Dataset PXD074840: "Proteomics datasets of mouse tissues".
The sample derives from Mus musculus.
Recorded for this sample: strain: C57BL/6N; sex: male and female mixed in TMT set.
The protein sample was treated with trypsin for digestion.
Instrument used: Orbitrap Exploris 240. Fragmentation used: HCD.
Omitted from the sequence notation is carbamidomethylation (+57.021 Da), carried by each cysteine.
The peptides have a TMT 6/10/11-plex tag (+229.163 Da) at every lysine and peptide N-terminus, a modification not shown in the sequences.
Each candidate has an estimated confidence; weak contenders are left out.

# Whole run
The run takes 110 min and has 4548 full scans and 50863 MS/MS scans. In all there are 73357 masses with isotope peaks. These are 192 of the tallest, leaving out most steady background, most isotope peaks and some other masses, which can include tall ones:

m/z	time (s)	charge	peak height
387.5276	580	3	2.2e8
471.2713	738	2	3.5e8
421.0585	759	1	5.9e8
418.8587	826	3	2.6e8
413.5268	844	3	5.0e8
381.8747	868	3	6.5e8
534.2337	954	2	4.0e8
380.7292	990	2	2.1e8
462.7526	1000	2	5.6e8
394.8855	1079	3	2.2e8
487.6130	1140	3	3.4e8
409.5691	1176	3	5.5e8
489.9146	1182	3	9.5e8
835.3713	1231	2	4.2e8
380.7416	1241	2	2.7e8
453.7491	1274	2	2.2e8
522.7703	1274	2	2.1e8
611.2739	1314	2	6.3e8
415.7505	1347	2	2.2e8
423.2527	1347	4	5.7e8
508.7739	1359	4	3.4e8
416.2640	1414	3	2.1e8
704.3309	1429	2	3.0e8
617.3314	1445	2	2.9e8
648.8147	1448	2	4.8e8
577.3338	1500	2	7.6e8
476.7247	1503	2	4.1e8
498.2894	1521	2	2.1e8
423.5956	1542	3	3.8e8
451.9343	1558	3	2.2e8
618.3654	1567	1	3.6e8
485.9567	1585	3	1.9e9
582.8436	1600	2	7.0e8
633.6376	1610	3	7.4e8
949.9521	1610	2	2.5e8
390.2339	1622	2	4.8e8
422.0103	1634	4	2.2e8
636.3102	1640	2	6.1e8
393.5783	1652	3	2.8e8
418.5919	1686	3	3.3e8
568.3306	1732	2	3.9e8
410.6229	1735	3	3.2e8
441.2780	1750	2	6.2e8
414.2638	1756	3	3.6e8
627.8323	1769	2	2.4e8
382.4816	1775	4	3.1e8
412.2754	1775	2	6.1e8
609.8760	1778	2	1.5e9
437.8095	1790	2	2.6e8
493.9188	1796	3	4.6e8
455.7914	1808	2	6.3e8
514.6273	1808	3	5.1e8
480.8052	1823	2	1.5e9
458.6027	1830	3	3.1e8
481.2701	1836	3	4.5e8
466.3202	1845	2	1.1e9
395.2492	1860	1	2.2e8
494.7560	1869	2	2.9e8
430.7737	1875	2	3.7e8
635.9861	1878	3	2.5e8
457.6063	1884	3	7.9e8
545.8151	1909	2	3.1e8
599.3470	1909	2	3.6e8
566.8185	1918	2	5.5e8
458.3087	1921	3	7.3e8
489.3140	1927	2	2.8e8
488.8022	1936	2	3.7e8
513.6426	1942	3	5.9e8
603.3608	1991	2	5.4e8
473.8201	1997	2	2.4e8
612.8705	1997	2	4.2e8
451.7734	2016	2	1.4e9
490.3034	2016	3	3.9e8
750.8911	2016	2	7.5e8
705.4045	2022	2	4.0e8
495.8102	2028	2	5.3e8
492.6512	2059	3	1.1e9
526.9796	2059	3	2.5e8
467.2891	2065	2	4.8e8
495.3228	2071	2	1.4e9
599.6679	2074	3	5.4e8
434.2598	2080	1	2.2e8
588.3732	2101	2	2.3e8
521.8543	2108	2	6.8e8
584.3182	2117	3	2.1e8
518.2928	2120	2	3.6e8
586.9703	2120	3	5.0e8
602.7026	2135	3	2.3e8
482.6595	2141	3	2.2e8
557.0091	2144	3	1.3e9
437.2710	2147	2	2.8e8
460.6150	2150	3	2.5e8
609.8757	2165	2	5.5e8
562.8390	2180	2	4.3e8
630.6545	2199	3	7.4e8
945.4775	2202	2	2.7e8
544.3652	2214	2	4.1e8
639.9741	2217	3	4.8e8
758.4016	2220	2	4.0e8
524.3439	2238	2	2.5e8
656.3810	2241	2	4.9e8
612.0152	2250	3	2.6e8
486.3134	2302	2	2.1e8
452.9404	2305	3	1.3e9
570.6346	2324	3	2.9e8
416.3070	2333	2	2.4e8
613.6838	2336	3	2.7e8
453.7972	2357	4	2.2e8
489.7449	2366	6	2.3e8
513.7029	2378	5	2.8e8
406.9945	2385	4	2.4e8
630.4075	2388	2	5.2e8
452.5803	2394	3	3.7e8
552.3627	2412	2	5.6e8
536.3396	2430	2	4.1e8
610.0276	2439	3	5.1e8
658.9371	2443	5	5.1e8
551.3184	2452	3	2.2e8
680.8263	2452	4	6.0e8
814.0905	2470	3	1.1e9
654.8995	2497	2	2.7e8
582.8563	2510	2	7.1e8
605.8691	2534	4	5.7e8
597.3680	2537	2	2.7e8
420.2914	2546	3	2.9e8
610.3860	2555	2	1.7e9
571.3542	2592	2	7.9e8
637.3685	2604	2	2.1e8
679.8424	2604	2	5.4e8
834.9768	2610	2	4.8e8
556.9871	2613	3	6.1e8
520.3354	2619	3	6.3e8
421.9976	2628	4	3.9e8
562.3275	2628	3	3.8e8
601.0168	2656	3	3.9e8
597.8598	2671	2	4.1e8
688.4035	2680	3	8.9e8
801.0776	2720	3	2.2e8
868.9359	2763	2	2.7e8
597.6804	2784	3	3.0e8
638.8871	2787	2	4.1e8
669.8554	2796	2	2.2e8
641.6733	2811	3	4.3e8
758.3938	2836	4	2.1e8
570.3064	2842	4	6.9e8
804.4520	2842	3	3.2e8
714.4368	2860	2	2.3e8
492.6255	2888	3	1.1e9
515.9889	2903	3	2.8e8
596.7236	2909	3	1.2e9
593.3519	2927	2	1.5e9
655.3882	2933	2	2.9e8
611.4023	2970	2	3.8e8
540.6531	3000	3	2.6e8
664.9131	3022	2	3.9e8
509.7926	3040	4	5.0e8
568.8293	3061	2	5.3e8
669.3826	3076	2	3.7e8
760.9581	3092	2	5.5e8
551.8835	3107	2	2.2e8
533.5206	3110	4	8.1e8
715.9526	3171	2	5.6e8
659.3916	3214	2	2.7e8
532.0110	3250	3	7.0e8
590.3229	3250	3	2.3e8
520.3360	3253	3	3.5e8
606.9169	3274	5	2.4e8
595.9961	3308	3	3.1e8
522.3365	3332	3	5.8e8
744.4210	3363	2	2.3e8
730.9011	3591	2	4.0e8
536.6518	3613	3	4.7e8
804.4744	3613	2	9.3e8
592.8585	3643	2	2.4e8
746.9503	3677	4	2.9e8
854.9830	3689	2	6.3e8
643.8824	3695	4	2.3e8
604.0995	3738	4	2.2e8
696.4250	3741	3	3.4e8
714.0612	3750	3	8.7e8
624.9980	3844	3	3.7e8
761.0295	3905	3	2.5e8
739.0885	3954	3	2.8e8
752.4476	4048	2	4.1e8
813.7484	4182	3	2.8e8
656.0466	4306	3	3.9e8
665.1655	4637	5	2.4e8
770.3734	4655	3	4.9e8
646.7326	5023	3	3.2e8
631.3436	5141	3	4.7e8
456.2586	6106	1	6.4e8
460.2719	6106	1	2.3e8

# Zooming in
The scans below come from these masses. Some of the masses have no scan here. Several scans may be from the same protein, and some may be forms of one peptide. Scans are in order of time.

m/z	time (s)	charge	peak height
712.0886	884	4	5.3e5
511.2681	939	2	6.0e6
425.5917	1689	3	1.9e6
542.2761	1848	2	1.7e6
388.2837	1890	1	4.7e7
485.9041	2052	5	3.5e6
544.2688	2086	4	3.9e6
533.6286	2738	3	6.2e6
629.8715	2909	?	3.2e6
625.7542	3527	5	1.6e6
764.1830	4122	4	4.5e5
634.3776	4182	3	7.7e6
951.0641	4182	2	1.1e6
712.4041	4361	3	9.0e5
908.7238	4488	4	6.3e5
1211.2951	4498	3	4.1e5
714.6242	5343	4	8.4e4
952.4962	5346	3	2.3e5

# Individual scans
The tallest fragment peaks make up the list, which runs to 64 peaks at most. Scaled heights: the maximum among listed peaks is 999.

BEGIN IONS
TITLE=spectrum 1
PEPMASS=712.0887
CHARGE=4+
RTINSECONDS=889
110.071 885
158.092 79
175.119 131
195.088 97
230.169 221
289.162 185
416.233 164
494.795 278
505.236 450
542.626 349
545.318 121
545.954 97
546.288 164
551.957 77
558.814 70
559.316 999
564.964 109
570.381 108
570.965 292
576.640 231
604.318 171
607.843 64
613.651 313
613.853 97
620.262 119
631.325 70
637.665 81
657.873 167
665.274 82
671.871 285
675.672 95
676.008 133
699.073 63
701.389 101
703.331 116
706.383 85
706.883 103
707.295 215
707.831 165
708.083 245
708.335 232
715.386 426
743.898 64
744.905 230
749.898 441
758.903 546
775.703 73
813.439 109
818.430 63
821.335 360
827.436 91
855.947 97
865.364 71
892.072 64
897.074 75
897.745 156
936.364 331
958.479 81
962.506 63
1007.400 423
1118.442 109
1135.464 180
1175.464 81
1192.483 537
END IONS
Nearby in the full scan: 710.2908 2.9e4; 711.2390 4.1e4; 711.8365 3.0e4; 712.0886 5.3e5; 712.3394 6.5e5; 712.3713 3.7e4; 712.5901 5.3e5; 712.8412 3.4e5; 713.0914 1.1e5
Matches: {"ADSQKEPQSSHGQADNSDSEGGR": "secure"}
Peaks accounted for:
- immonium H, 110.071
- y1-17, 158.092
- y1, 175.119
- internal-HG, 195.088
- tag ion, 230.169
- y3, 289.162
- b2, 416.233
- b5(2+), 494.795
- y5, 505.236
- b11(3+), 551.957
- b6(2+), 559.316
- b12(3+), 570.965
- b7(2+), 607.843
- b13(3+), 613.651
- y6, 620.262
- b4, 631.325
- y13(2+), 665.274
- b8(2+), 671.871
- b15(3+), 675.672
- b15(3+) 13C, 676.008
- b9-18(2+), 706.383
- b9-18(2+) 13C, 706.883
- y7, 707.295
- precursor-17(4+), 707.831
- precursor-17(4+) 13C, 708.083
- precursor-17(4+) 13C2, 708.335
- b9(2+), 715.386
- b10-18(2+), 749.898
- b10(2+), 758.903
- b11-18(2+), 818.430
- y8, 821.335
- b11(2+), 827.436
- b12(2+), 855.947
- y9, 936.364
- y10, 1007.400
- y11-17, 1118.442
- y11, 1135.464
- y12-17, 1175.464
- y12, 1192.483

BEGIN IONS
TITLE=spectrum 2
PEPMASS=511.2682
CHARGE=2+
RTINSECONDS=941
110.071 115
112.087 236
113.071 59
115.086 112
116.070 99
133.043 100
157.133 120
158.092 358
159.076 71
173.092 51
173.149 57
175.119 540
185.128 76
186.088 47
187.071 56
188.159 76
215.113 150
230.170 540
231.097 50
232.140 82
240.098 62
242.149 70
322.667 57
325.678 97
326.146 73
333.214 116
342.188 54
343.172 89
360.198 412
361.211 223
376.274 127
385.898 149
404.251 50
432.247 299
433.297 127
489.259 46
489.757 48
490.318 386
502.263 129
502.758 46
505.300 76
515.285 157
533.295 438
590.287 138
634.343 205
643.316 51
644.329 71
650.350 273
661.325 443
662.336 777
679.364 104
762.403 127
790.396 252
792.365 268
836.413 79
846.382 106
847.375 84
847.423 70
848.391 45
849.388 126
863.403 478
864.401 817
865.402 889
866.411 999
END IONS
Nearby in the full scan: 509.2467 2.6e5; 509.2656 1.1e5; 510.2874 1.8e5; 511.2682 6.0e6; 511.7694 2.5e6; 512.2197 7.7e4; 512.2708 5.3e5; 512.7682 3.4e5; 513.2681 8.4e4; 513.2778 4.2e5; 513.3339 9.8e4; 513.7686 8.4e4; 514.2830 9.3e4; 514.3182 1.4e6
Matches: {"MATEQGR": "secure"}
Peaks accounted for:
- immonium R-17, 112.087
- y1-17, 158.092
- y1, 175.119
- y2-17, 215.113
- tag ion, 230.170
- y2, 232.140
- a1, 333.214
- y3-18, 342.188
- y3-17, 343.172
- y3, 360.198
- b1, 361.211
- a2, 404.251
- b2, 432.247
- precursor-18(2+), 502.263
- precursor-17(2+), 502.758
- a3, 505.300
- b3-18, 515.285
- b3, 533.295
- y5, 590.287
- a4, 634.343
- y6-18, 643.316
- b4-18, 644.329
- y6, 661.325
- b4, 662.336
- a5, 762.403
- b5, 790.396
- b6, 847.423

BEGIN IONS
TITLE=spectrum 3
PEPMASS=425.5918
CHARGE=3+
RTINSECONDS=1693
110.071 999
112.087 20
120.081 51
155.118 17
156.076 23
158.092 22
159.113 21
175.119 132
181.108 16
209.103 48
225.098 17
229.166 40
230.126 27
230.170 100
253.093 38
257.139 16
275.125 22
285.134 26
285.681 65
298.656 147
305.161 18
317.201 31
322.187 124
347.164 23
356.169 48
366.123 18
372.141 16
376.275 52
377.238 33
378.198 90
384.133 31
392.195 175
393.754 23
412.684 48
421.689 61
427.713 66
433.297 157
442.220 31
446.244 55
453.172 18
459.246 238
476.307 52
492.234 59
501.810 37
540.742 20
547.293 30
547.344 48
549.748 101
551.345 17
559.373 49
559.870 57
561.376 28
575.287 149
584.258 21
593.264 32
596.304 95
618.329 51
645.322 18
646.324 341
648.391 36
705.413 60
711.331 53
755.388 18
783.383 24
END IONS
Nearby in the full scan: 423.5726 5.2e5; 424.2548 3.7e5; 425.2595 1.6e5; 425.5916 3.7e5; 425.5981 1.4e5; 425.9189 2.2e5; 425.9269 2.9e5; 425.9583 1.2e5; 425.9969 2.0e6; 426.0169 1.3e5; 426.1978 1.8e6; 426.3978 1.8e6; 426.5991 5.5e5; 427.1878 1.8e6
Matches: {"FVATGHGK": "secure"}
Peaks accounted for:
- immonium H, 110.071
- immonium F, 120.081
- tag ion, 230.170
- y3(2+), 285.681
- y1, 376.275
- b1, 377.238
- y2, 433.297
- b2, 476.307
- b3, 547.344
- b4, 648.391
- b5, 705.413
Probably co-isolated: SEEAHAEDSVMDHHFR, 5+, precursor 426.00. Ions: y1 175.119, y2 322.187, b2 446.244, y3 459.246, b3 575.287, y4 596.304, b4 646.324, y5 711.331, b5 783.383

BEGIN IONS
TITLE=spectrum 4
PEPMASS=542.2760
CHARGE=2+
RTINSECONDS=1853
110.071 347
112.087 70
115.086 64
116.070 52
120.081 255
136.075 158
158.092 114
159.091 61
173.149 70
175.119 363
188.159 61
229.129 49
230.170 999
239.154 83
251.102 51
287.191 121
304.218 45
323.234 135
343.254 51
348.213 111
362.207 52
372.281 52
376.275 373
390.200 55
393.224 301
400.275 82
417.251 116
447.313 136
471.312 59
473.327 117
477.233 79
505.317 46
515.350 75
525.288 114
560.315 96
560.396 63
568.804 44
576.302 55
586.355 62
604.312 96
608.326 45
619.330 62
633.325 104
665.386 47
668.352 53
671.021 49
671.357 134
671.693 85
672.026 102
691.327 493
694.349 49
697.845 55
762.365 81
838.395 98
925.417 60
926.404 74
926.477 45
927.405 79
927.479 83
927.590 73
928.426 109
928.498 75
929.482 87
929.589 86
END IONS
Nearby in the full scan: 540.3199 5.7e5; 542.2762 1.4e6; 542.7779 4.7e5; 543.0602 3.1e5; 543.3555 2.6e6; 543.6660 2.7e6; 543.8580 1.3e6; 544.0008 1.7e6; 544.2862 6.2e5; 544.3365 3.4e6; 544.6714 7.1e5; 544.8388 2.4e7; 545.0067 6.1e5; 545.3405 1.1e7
Matches: {"CSVDFAR": "secure"}
Peaks accounted for:
- immonium R-17, 112.087
- immonium F, 120.081
- y1-17, 158.092
- y1, 175.119
- y2-17, 229.129
- tag ion, 230.170
- a1, 362.207
- b1, 390.200
- y3, 393.224
- b2, 477.233
- b3, 576.302
- b4, 691.327
- y6, 694.349
- b5, 838.395

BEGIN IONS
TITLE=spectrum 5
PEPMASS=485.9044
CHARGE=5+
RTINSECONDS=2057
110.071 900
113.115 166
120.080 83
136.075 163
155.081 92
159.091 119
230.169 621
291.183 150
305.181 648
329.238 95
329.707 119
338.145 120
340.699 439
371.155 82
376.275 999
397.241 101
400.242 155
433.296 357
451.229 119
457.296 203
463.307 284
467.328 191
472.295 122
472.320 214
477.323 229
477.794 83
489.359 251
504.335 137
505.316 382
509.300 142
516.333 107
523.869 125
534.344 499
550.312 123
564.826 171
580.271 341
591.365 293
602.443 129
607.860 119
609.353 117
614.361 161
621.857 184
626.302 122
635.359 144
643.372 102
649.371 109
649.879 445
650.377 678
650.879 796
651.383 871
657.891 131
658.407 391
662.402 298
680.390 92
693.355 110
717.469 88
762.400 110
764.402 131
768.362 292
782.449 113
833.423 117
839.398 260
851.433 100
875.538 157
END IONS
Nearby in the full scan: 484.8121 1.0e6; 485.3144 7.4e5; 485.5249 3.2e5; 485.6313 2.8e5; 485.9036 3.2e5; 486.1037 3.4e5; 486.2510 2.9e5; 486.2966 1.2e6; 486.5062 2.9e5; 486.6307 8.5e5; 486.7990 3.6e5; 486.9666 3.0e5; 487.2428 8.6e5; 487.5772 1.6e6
Matches: {"EDSVKPGAHLTVKK": "probable"}
Peaks accounted for:
- immonium H, 110.071
- tag ion, 230.169
- y1, 376.275
- y4(2+), 467.328
- b5(2+), 509.300
- y5(2+), 523.869
- b8(2+), 621.857

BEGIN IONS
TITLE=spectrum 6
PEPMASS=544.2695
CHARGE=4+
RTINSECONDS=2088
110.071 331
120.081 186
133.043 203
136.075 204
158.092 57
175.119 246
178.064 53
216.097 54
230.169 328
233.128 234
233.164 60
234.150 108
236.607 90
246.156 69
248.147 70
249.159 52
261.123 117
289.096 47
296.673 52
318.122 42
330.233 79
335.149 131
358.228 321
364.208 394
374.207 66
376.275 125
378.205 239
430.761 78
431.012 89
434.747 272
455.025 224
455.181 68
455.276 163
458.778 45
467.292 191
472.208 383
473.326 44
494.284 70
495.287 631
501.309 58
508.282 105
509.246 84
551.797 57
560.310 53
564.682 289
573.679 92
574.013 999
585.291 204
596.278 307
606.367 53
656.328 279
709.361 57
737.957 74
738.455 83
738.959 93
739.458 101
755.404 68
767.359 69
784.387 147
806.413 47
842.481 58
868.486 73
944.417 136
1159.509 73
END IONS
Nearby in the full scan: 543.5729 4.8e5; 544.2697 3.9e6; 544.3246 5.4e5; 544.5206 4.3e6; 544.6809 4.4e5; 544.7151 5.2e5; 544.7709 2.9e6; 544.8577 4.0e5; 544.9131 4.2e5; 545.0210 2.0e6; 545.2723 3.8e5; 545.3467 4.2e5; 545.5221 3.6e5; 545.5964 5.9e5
Matches: {"QHPYLFSQCQAIHCR": "secure"}
Peaks accounted for:
- immonium H, 110.071
- immonium F, 120.081
- immonium C(cam), 133.043
- immonium Y, 136.075
- y1-17, 158.092
- y1, 175.119
- internal-SQ, 216.097
- tag ion, 230.169
- internal-PY-28, 233.128
- y3(2+), 236.607
- b2(2+), 248.147
- internal-PY, 261.123
- internal-QC, 289.096
- b3(2+), 296.673
- y2-17, 318.122
- a1, 330.233
- y2, 335.149
- b1, 358.228
- internal-PYL, 374.207
- b4(2+), 378.205
- b5(2+), 434.747
- y3-17, 455.181
- a2, 467.292
- y3, 472.208
- b2, 495.287
- b6(2+), 508.282
- b7(2+), 551.797
- y4, 585.291
- y5, 656.328
- b4, 755.404
- y6-17, 767.359
- y6, 784.387
- b5, 868.486
- y7, 944.417
- y9, 1159.509
Probably co-isolated: RKEEPPSLRPAPPPISGGGYR, 5+, precursor 544.71. Ions: y5 509.246, y6 596.278, y7 709.361, y8 806.413

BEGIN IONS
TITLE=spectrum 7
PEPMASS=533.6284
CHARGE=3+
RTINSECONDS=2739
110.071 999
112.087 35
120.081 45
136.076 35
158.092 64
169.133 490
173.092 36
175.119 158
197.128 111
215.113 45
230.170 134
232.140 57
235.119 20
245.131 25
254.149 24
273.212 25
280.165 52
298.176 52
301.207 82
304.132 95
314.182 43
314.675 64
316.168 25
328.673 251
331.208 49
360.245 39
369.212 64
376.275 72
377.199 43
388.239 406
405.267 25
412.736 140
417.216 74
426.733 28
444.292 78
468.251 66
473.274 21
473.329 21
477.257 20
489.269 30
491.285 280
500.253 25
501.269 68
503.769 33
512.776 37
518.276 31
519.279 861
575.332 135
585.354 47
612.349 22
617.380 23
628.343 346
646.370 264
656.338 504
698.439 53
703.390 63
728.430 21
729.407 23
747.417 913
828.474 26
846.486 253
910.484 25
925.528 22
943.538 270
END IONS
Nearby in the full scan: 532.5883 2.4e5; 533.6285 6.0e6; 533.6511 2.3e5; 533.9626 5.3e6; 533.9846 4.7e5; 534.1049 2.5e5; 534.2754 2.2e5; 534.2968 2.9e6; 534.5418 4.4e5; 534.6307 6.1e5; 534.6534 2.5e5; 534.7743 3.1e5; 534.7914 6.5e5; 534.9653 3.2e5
Matches: {"ASMHPVTAMLVGR": "secure"}
Peaks accounted for:
- immonium H, 110.071
- immonium R-17, 112.087
- y1-17, 158.092
- internal-PV-28, 169.133
- internal-TA, 173.092
- y1, 175.119
- internal-PV, 197.128
- y2-17, 215.113
- tag ion, 230.170
- y2, 232.140
- internal-HP, 235.119
- internal-ML, 245.131
- a1, 273.212
- internal-PVT-18, 280.165
- internal-PVT, 298.176
- b1, 301.207
- internal-TAM, 304.132
- y3-17, 314.182
- internal-AML, 316.168
- b4(2+), 328.673
- y3, 331.208
- a2, 360.245
- internal-PVTA, 369.212
- b5(2+), 377.199
- b2, 388.239
- internal-TAML, 417.216
- b6(2+), 426.733
- y4, 444.292
- b7-18(2+), 468.251
- b7(2+), 477.257
- a3, 491.285
- internal-PVTAM, 500.253
- b3-18, 501.269
- b8-18(2+), 503.769
- b8(2+), 512.776
- b3, 519.279
- y5, 575.332
- a4, 628.343
- y6, 646.370
- b4, 656.338
- y7-18, 729.407
- y7, 747.417
- y8-18, 828.474
- y8, 846.486
- y9-18, 925.528
- y9, 943.538

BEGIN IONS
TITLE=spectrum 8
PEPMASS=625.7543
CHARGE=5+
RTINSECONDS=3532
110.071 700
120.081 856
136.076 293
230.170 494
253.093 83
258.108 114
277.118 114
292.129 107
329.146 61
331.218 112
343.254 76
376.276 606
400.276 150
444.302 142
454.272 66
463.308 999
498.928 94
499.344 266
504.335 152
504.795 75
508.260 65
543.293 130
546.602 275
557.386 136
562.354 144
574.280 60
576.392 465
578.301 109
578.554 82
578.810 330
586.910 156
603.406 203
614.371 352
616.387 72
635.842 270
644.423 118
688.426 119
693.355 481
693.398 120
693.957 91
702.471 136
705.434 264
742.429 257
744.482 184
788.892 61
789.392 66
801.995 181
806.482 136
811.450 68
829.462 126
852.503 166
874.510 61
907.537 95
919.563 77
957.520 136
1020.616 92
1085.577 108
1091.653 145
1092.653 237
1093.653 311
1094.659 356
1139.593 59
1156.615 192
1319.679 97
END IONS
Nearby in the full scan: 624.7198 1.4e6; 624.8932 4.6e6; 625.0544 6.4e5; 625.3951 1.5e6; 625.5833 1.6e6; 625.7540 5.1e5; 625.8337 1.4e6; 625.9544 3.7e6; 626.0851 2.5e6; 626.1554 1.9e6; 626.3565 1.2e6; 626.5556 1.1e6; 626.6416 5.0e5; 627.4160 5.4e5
Matches: {"RGFAFVTFDDHDTVDKIVVQK": "secure"}
Peaks accounted for:
- immonium H, 110.071
- immonium F, 120.081
- tag ion, 230.170
- y1, 376.276
- b6(2+), 454.272
- y2, 504.335
- b7(2+), 504.795
- b11(3+), 508.260
- b12(3+), 546.602
- y6(2+), 586.910
- y3, 603.406
- b9(2+), 635.842
- y7(2+), 644.423
- b10(2+), 693.355
- y8(2+), 693.957
- y4, 702.471
- y9(2+), 744.482
- y10(2+), 801.995
- b6, 907.537

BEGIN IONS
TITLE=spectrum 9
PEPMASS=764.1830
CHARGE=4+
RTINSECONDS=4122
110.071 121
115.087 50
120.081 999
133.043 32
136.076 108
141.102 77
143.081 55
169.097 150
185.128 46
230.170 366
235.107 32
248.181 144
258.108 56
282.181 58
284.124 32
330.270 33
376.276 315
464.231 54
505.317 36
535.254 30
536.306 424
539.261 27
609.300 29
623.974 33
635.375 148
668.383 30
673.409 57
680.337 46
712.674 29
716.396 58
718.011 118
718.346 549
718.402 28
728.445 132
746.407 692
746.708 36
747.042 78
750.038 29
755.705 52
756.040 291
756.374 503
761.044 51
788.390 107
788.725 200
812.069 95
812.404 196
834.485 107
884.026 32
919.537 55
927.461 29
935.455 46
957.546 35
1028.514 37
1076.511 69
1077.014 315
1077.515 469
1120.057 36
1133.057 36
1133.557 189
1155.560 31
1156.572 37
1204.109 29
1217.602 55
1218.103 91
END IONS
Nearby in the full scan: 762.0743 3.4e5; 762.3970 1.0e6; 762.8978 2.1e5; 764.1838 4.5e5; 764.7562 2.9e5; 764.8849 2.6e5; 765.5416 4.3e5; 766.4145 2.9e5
Matches: {"LVVDLKDVDPDVAYSSIPYEK as its M+1 isotope": "favoured"}
Peaks accounted for:
- immonium Y, 136.076
- tag ion, 230.170
- y1, 376.276
- y2, 505.317
- y3, 668.383
- b9(2+), 728.445
- b11(2+), 834.485
- b12(2+), 884.026
- b13(2+), 919.537

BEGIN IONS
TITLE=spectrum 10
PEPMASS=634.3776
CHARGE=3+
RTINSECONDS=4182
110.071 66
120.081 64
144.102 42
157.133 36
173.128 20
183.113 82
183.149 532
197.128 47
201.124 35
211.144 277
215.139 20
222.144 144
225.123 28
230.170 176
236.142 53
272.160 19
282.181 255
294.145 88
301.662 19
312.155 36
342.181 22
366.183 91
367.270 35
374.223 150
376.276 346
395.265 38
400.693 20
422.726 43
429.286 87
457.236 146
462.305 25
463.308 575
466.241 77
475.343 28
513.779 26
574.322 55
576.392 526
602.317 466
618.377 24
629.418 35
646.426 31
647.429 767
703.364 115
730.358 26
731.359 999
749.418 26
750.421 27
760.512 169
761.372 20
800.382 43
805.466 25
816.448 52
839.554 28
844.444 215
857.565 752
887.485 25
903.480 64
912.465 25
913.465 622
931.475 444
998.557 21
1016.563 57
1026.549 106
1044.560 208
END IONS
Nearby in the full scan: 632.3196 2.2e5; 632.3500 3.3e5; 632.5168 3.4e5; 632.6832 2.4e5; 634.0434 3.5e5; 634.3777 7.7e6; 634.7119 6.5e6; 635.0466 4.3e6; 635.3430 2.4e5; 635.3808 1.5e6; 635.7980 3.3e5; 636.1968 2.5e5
Matches: {"GSPMEISLPIALSK": "secure"}
Peaks accounted for:
- internal-IS-28, 173.128
- internal-IS-18, 183.113
- internal-LP-28, 183.149
- internal-IS, 201.124
- internal-LP, 211.144
- tag ion, 230.170
- internal-ALS, 272.160
- internal-PIA, 282.181
- b2, 374.223
- y1, 376.276
- internal-LPIA, 395.265
- y6(2+), 429.286
- y2, 463.308
- a4, 574.322
- y3, 576.392
- b4, 602.317
- y4-18, 629.418
- y4, 647.429
- a5, 703.364
- b5, 731.359
- y5, 760.512
- a6, 816.448
- y6-18, 839.554
- b6, 844.444
- y6, 857.565
- a7, 903.480
- b7-18, 913.465
- b7, 931.475
- a8, 1016.563
- b8-18, 1026.549
- b8, 1044.560

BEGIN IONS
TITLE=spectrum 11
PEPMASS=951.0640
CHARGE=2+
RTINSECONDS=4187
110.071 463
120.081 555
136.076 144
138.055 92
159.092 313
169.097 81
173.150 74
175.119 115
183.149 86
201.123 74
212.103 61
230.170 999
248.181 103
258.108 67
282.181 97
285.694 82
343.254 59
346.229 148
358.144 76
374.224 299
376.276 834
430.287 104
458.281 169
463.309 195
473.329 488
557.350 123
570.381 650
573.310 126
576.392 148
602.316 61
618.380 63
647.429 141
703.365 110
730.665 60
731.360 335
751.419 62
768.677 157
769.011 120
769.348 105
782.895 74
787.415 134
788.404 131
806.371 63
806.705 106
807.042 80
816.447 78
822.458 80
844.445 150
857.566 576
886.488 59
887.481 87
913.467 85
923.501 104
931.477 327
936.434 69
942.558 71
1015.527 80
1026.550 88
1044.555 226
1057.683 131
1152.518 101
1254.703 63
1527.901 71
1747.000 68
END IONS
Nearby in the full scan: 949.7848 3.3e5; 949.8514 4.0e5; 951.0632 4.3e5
Same neutral mass as scan 10, in a different charge state and at about the same time. Shared peaks include that scan's b6, b7, b8, y1, y2, y3, y4 and y6.
Matches: {"GSPMEISLPIALSK": "secure"}
Peaks accounted for:
- tag ion, 230.170
- internal-PIA, 282.181
- a2, 346.229
- internal-PME, 358.144
- b2, 374.224
- y1, 376.276
- y2, 463.309
- y3, 576.392
- b4, 602.316
- y4, 647.429
- a5, 703.365
- b5, 731.360
- a6, 816.447
- b6, 844.445
- y6, 857.566
- b7-18, 913.467
- b7, 931.477
- precursor-17(2+), 942.558
- b8-18, 1026.550
- b8, 1044.555
- y8, 1057.683
- b10, 1254.703
- y12, 1527.901

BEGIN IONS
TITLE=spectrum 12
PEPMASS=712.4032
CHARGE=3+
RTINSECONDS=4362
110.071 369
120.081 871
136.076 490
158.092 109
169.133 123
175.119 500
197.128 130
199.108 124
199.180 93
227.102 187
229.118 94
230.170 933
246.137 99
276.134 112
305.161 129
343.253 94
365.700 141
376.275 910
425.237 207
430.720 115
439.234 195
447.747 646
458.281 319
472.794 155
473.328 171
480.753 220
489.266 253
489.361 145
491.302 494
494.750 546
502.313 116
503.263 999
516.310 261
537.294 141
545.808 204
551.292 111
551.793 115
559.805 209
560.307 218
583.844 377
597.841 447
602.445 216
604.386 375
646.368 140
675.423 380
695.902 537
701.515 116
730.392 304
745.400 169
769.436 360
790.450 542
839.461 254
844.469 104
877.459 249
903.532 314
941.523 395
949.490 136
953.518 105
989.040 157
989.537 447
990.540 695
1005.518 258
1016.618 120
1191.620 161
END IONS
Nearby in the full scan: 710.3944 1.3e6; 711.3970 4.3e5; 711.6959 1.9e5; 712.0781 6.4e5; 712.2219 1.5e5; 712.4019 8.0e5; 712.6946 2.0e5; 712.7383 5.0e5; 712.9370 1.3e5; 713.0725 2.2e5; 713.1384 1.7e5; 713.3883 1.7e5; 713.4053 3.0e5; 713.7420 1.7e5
Matches: {"LDKESYPVFYLFR": "secure"}
Peaks accounted for:
- immonium F, 120.081
- immonium Y, 136.076
- y1-17, 158.092
- y1, 175.119
- tag ion, 230.170
- y2-17, 305.161
- b1, 343.253
- b2, 458.281
- b4(2+), 472.794
- b5(2+), 516.310
- b6(2+), 597.841
- b7(2+), 646.368
- b8(2+), 695.902
- y5, 745.400
- b9(2+), 769.436
- y11(2+), 839.461
- y6, 844.469
- y7, 941.523
- y9, 1191.620

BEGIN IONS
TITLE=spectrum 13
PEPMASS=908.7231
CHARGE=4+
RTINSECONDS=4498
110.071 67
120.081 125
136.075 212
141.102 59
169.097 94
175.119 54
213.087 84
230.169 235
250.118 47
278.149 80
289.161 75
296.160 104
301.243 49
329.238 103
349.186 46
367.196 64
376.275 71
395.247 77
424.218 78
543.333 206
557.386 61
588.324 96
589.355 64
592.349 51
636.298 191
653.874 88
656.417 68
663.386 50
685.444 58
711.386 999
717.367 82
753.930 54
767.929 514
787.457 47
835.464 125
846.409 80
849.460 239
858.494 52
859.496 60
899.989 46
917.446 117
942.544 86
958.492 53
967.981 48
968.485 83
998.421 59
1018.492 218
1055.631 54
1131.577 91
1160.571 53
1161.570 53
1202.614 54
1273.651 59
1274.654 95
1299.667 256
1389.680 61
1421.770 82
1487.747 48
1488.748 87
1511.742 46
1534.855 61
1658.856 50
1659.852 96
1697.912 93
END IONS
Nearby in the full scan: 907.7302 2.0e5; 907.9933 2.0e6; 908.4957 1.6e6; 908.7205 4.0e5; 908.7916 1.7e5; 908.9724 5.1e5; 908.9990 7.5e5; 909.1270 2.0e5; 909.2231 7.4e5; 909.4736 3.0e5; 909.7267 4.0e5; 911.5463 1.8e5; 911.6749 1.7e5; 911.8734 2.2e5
Matches: {"KSDLFQEDLYPPTAGPDPALTAEEWLGGR": "secure"}
Peaks accounted for:
- immonium F, 120.081
- immonium Y, 136.075
- internal-PA-28, 141.102
- internal-PA, 169.097
- y1, 175.119
- internal-PD, 213.087
- tag ion, 230.169
- internal-PPT-18, 278.149
- y3, 289.161
- internal-PPT, 296.160
- internal-PPTA, 367.196
- b3(2+), 395.247
- internal-PPTAG, 424.218
- y5, 588.324
- b6(2+), 589.355
- b7(2+), 653.874
- b8(2+), 711.386
- y6, 717.367
- b9(2+), 767.929
- y7, 846.409
- b10(2+), 849.460
- y8, 917.446
- y19(2+), 967.981
- y19(2+) 13C, 968.485
- y9, 1018.492
- y10, 1131.577
- y11, 1202.614
- y12, 1299.667
- b8, 1421.770
- y14, 1511.742
- b9, 1534.855
- b10, 1697.912
Probably co-isolated: VVDLMAYMASKE, 2+, precursor 907.99. Ions: b3 543.333, y3 592.349, b4 656.417, y4 663.386, b5 787.457, b6 858.494

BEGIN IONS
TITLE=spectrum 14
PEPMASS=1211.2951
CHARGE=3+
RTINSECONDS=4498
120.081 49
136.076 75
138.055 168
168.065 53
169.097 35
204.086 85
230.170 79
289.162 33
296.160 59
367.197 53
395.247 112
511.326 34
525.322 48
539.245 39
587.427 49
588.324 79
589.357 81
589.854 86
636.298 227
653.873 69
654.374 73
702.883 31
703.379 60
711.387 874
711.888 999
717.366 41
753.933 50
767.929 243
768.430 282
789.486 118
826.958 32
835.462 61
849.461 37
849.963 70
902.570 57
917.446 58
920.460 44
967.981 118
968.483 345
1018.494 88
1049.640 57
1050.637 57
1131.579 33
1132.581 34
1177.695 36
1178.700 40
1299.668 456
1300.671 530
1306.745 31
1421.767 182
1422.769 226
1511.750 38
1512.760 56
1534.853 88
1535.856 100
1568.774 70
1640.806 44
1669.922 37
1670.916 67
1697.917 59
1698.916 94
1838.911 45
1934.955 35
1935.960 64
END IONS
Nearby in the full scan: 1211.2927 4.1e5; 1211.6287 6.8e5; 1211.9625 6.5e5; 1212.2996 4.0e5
Same neutral mass as scan 13, in a different charge state and at about the same time. Shared peaks include that scan's y5, y6, y8, y9, y10, y12, y14 and y19(2+).
Matches: {"KSDLFQEDLYPPTAGPDPALTAEEWLGGR": "secure"}
Peaks accounted for:
- immonium F, 120.081
- immonium Y, 136.076
- internal-PA, 169.097
- tag ion, 230.170
- y3, 289.162
- internal-PPT, 296.160
- internal-PPTA, 367.197
- b3(2+), 395.247
- b5(2+), 525.322
- internal-PTAGPD, 539.245
- b1, 587.427
- y5, 588.324
- b6(2+), 589.357
- b6(2+) 13C, 589.854
- b7(2+), 653.873
- b7(2+) 13C, 654.374
- b8(2+), 711.387
- b8(2+) 13C, 711.888
- y6, 717.366
- b9(2+), 767.929
- b9(2+) 13C, 768.430
- b3, 789.486
- b10(2+), 849.461
- b10(2+) 13C, 849.963
- b4, 902.570
- y8, 917.446
- y19(2+), 967.981
- y9, 1018.494
- b5, 1049.640
- b5 13C, 1050.637
- y10, 1131.579
- y10 13C, 1132.581
- b6, 1177.695
- b6 13C, 1178.700
- y12, 1299.668
- y12 13C, 1300.671
- b7, 1306.745
- b8, 1421.767
- b8 13C, 1422.769
- y14, 1511.750
- y14 13C, 1512.760
- b9, 1534.853
- b9 13C, 1535.856
- y15, 1568.774
- a10, 1669.922
- a10 13C, 1670.916
- b10, 1697.917
- b10 13C, 1698.916
- y19, 1934.955
- y19 13C, 1935.960

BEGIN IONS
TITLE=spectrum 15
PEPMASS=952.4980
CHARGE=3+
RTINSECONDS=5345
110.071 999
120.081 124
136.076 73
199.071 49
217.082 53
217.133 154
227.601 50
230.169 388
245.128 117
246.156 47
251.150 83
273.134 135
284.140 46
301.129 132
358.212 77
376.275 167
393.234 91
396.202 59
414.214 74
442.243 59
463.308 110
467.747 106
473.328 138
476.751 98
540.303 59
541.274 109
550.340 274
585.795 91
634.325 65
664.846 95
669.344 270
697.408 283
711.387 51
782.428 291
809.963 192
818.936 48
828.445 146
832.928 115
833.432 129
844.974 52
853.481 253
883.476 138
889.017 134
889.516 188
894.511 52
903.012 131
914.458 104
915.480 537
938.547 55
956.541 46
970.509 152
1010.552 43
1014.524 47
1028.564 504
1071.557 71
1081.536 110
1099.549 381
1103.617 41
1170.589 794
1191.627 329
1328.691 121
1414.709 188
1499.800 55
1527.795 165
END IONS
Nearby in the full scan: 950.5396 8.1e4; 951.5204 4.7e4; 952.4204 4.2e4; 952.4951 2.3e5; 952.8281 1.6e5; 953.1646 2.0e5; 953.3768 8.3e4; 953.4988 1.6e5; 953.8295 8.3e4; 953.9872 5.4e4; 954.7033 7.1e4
Matches: {"YFEITSEAPFLHYLSMFSSK": "secure"}
Peaks accounted for:
- immonium H, 110.071
- immonium F, 120.081
- immonium Y, 136.076
- internal-SE-18, 199.071
- internal-SE, 217.082
- internal-PF-28, 217.133
- tag ion, 230.169
- internal-PF, 245.128
- internal-LH, 251.150
- internal-HY-28, 273.134
- internal-HY, 301.129
- internal-PFL, 358.212
- y1, 376.275
- b1, 393.234
- internal-LHY, 414.214
- y2, 463.308
- b2, 540.303
- y3, 550.340
- y9(2+), 664.846
- b3, 669.344
- y4, 697.408
- b4, 782.428
- y5, 828.445
- b12(2+), 832.928
- b12(2+) 13C, 833.432
- b5, 883.476
- b13(2+), 914.458
- y6, 915.480
- b6, 970.509
- y7-18, 1010.552
- b15(2+), 1014.524
- y7, 1028.564
- a7, 1071.557
- b7-18, 1081.536
- b7, 1099.549
- b8, 1170.589
- y8, 1191.627
- y9, 1328.691
- b10, 1414.709
- a11, 1499.800
- b11, 1527.795

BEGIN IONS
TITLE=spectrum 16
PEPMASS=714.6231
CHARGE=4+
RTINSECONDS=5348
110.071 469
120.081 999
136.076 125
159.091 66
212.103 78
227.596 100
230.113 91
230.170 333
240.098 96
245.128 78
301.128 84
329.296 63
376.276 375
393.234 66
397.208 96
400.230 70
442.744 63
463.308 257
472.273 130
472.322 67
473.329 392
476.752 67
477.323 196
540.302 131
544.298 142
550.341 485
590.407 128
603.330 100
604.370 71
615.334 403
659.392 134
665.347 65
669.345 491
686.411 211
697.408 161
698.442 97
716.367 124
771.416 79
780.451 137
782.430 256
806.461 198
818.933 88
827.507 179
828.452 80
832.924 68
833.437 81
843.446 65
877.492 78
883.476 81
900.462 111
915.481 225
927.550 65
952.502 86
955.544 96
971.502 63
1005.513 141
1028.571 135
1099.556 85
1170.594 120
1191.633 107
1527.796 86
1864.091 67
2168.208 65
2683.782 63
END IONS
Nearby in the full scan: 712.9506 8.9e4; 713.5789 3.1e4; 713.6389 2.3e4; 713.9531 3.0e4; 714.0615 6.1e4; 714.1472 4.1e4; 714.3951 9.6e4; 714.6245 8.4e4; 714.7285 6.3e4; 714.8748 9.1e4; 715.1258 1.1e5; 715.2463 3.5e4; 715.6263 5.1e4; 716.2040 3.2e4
Same neutral mass as scan 15, in a different charge state and at about the same time. Shared peaks include that scan's y1, y2, y3, y4, y5, y6, y7 and y8.
Matches: {"YFEITSEAPFLHYLSMFSSK": "secure"}
Peaks accounted for:
- immonium H, 110.071
- immonium F, 120.081
- immonium Y, 136.076
- tag ion, 230.170
- internal-PF, 245.128
- internal-HY, 301.128
- y1, 376.276
- b1, 393.234
- y2, 463.308
- b2, 540.302
- y3, 550.341
- b3, 669.345
- y4, 697.408
- internal-PFLHYL, 771.416
- b4, 782.430
- y5, 828.452
- b12(2+), 832.924
- y12(2+), 843.446
- b5, 883.476
- y6, 915.481
- b6-18, 952.502
- b15-18(2+), 1005.513
- y7, 1028.571
- b7, 1099.556
- b8, 1170.594
- y8, 1191.633
- b11, 1527.796

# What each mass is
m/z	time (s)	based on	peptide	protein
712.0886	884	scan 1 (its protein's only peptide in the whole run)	ADSQKEPQSSHGQADNSDSEGGR	Flg (rests on one peptide)
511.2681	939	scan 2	MATEQGR	Lta4h
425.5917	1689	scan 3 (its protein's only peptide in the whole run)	FVATGHGK	Lsp1 (rests on one peptide)
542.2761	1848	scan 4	CSVDFAR	Lta4h
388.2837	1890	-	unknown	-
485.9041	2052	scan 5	EDSVKPGAHLTVKK	Hnrnpa3
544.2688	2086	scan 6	QHPYLFSQCQAIHCR	Lta4h
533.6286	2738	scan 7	ASMHPVTAMLVGR	Lta4h
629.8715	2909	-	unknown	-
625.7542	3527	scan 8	RGFAFVTFDDHDTVDKIVVQK	Hnrnpa3
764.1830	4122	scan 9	LVVDLKDVDPDVAYSSIPYEK as its M+1 isotope (uncertain)	Lta4h, if the peptide is right
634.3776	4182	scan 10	GSPMEISLPIALSK	Lta4h
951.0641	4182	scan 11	GSPMEISLPIALSK	Lta4h
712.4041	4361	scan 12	LDKESYPVFYLFR	Erp29
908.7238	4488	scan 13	KSDLFQEDLYPPTAGPDPALTAEEWLGGR	Coro1a
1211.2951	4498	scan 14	KSDLFQEDLYPPTAGPDPALTAEEWLGGR	Coro1a
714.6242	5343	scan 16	YFEITSEAPFLHYLSMFSSK	Coro1a
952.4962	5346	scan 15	YFEITSEAPFLHYLSMFSSK	Coro1a

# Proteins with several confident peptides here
- Scans 2, 4, 6, 7, 10 and 11: 5 peptides of Leukotriene A-4 hydrolase (Lta4h, P24527). These scans cover residues 26-32, 84-97, 128-142, 558-564 and 594-606 of its 611 residues. Scan 9 may belong here too.
- Scans 5 and 8: 2 peptides of Heterogeneous nuclear ribonucleoprotein A3 (Hnrnpa3, Q8BG05). These scans cover residues 114-127 and 167-187 of its 379 residues.
- Scans 13, 14, 15 and 16: 2 peptides of Coronin-1A (Coro1a, O89053). These scans cover residues 294-313 and 355-383 of its 461 residues.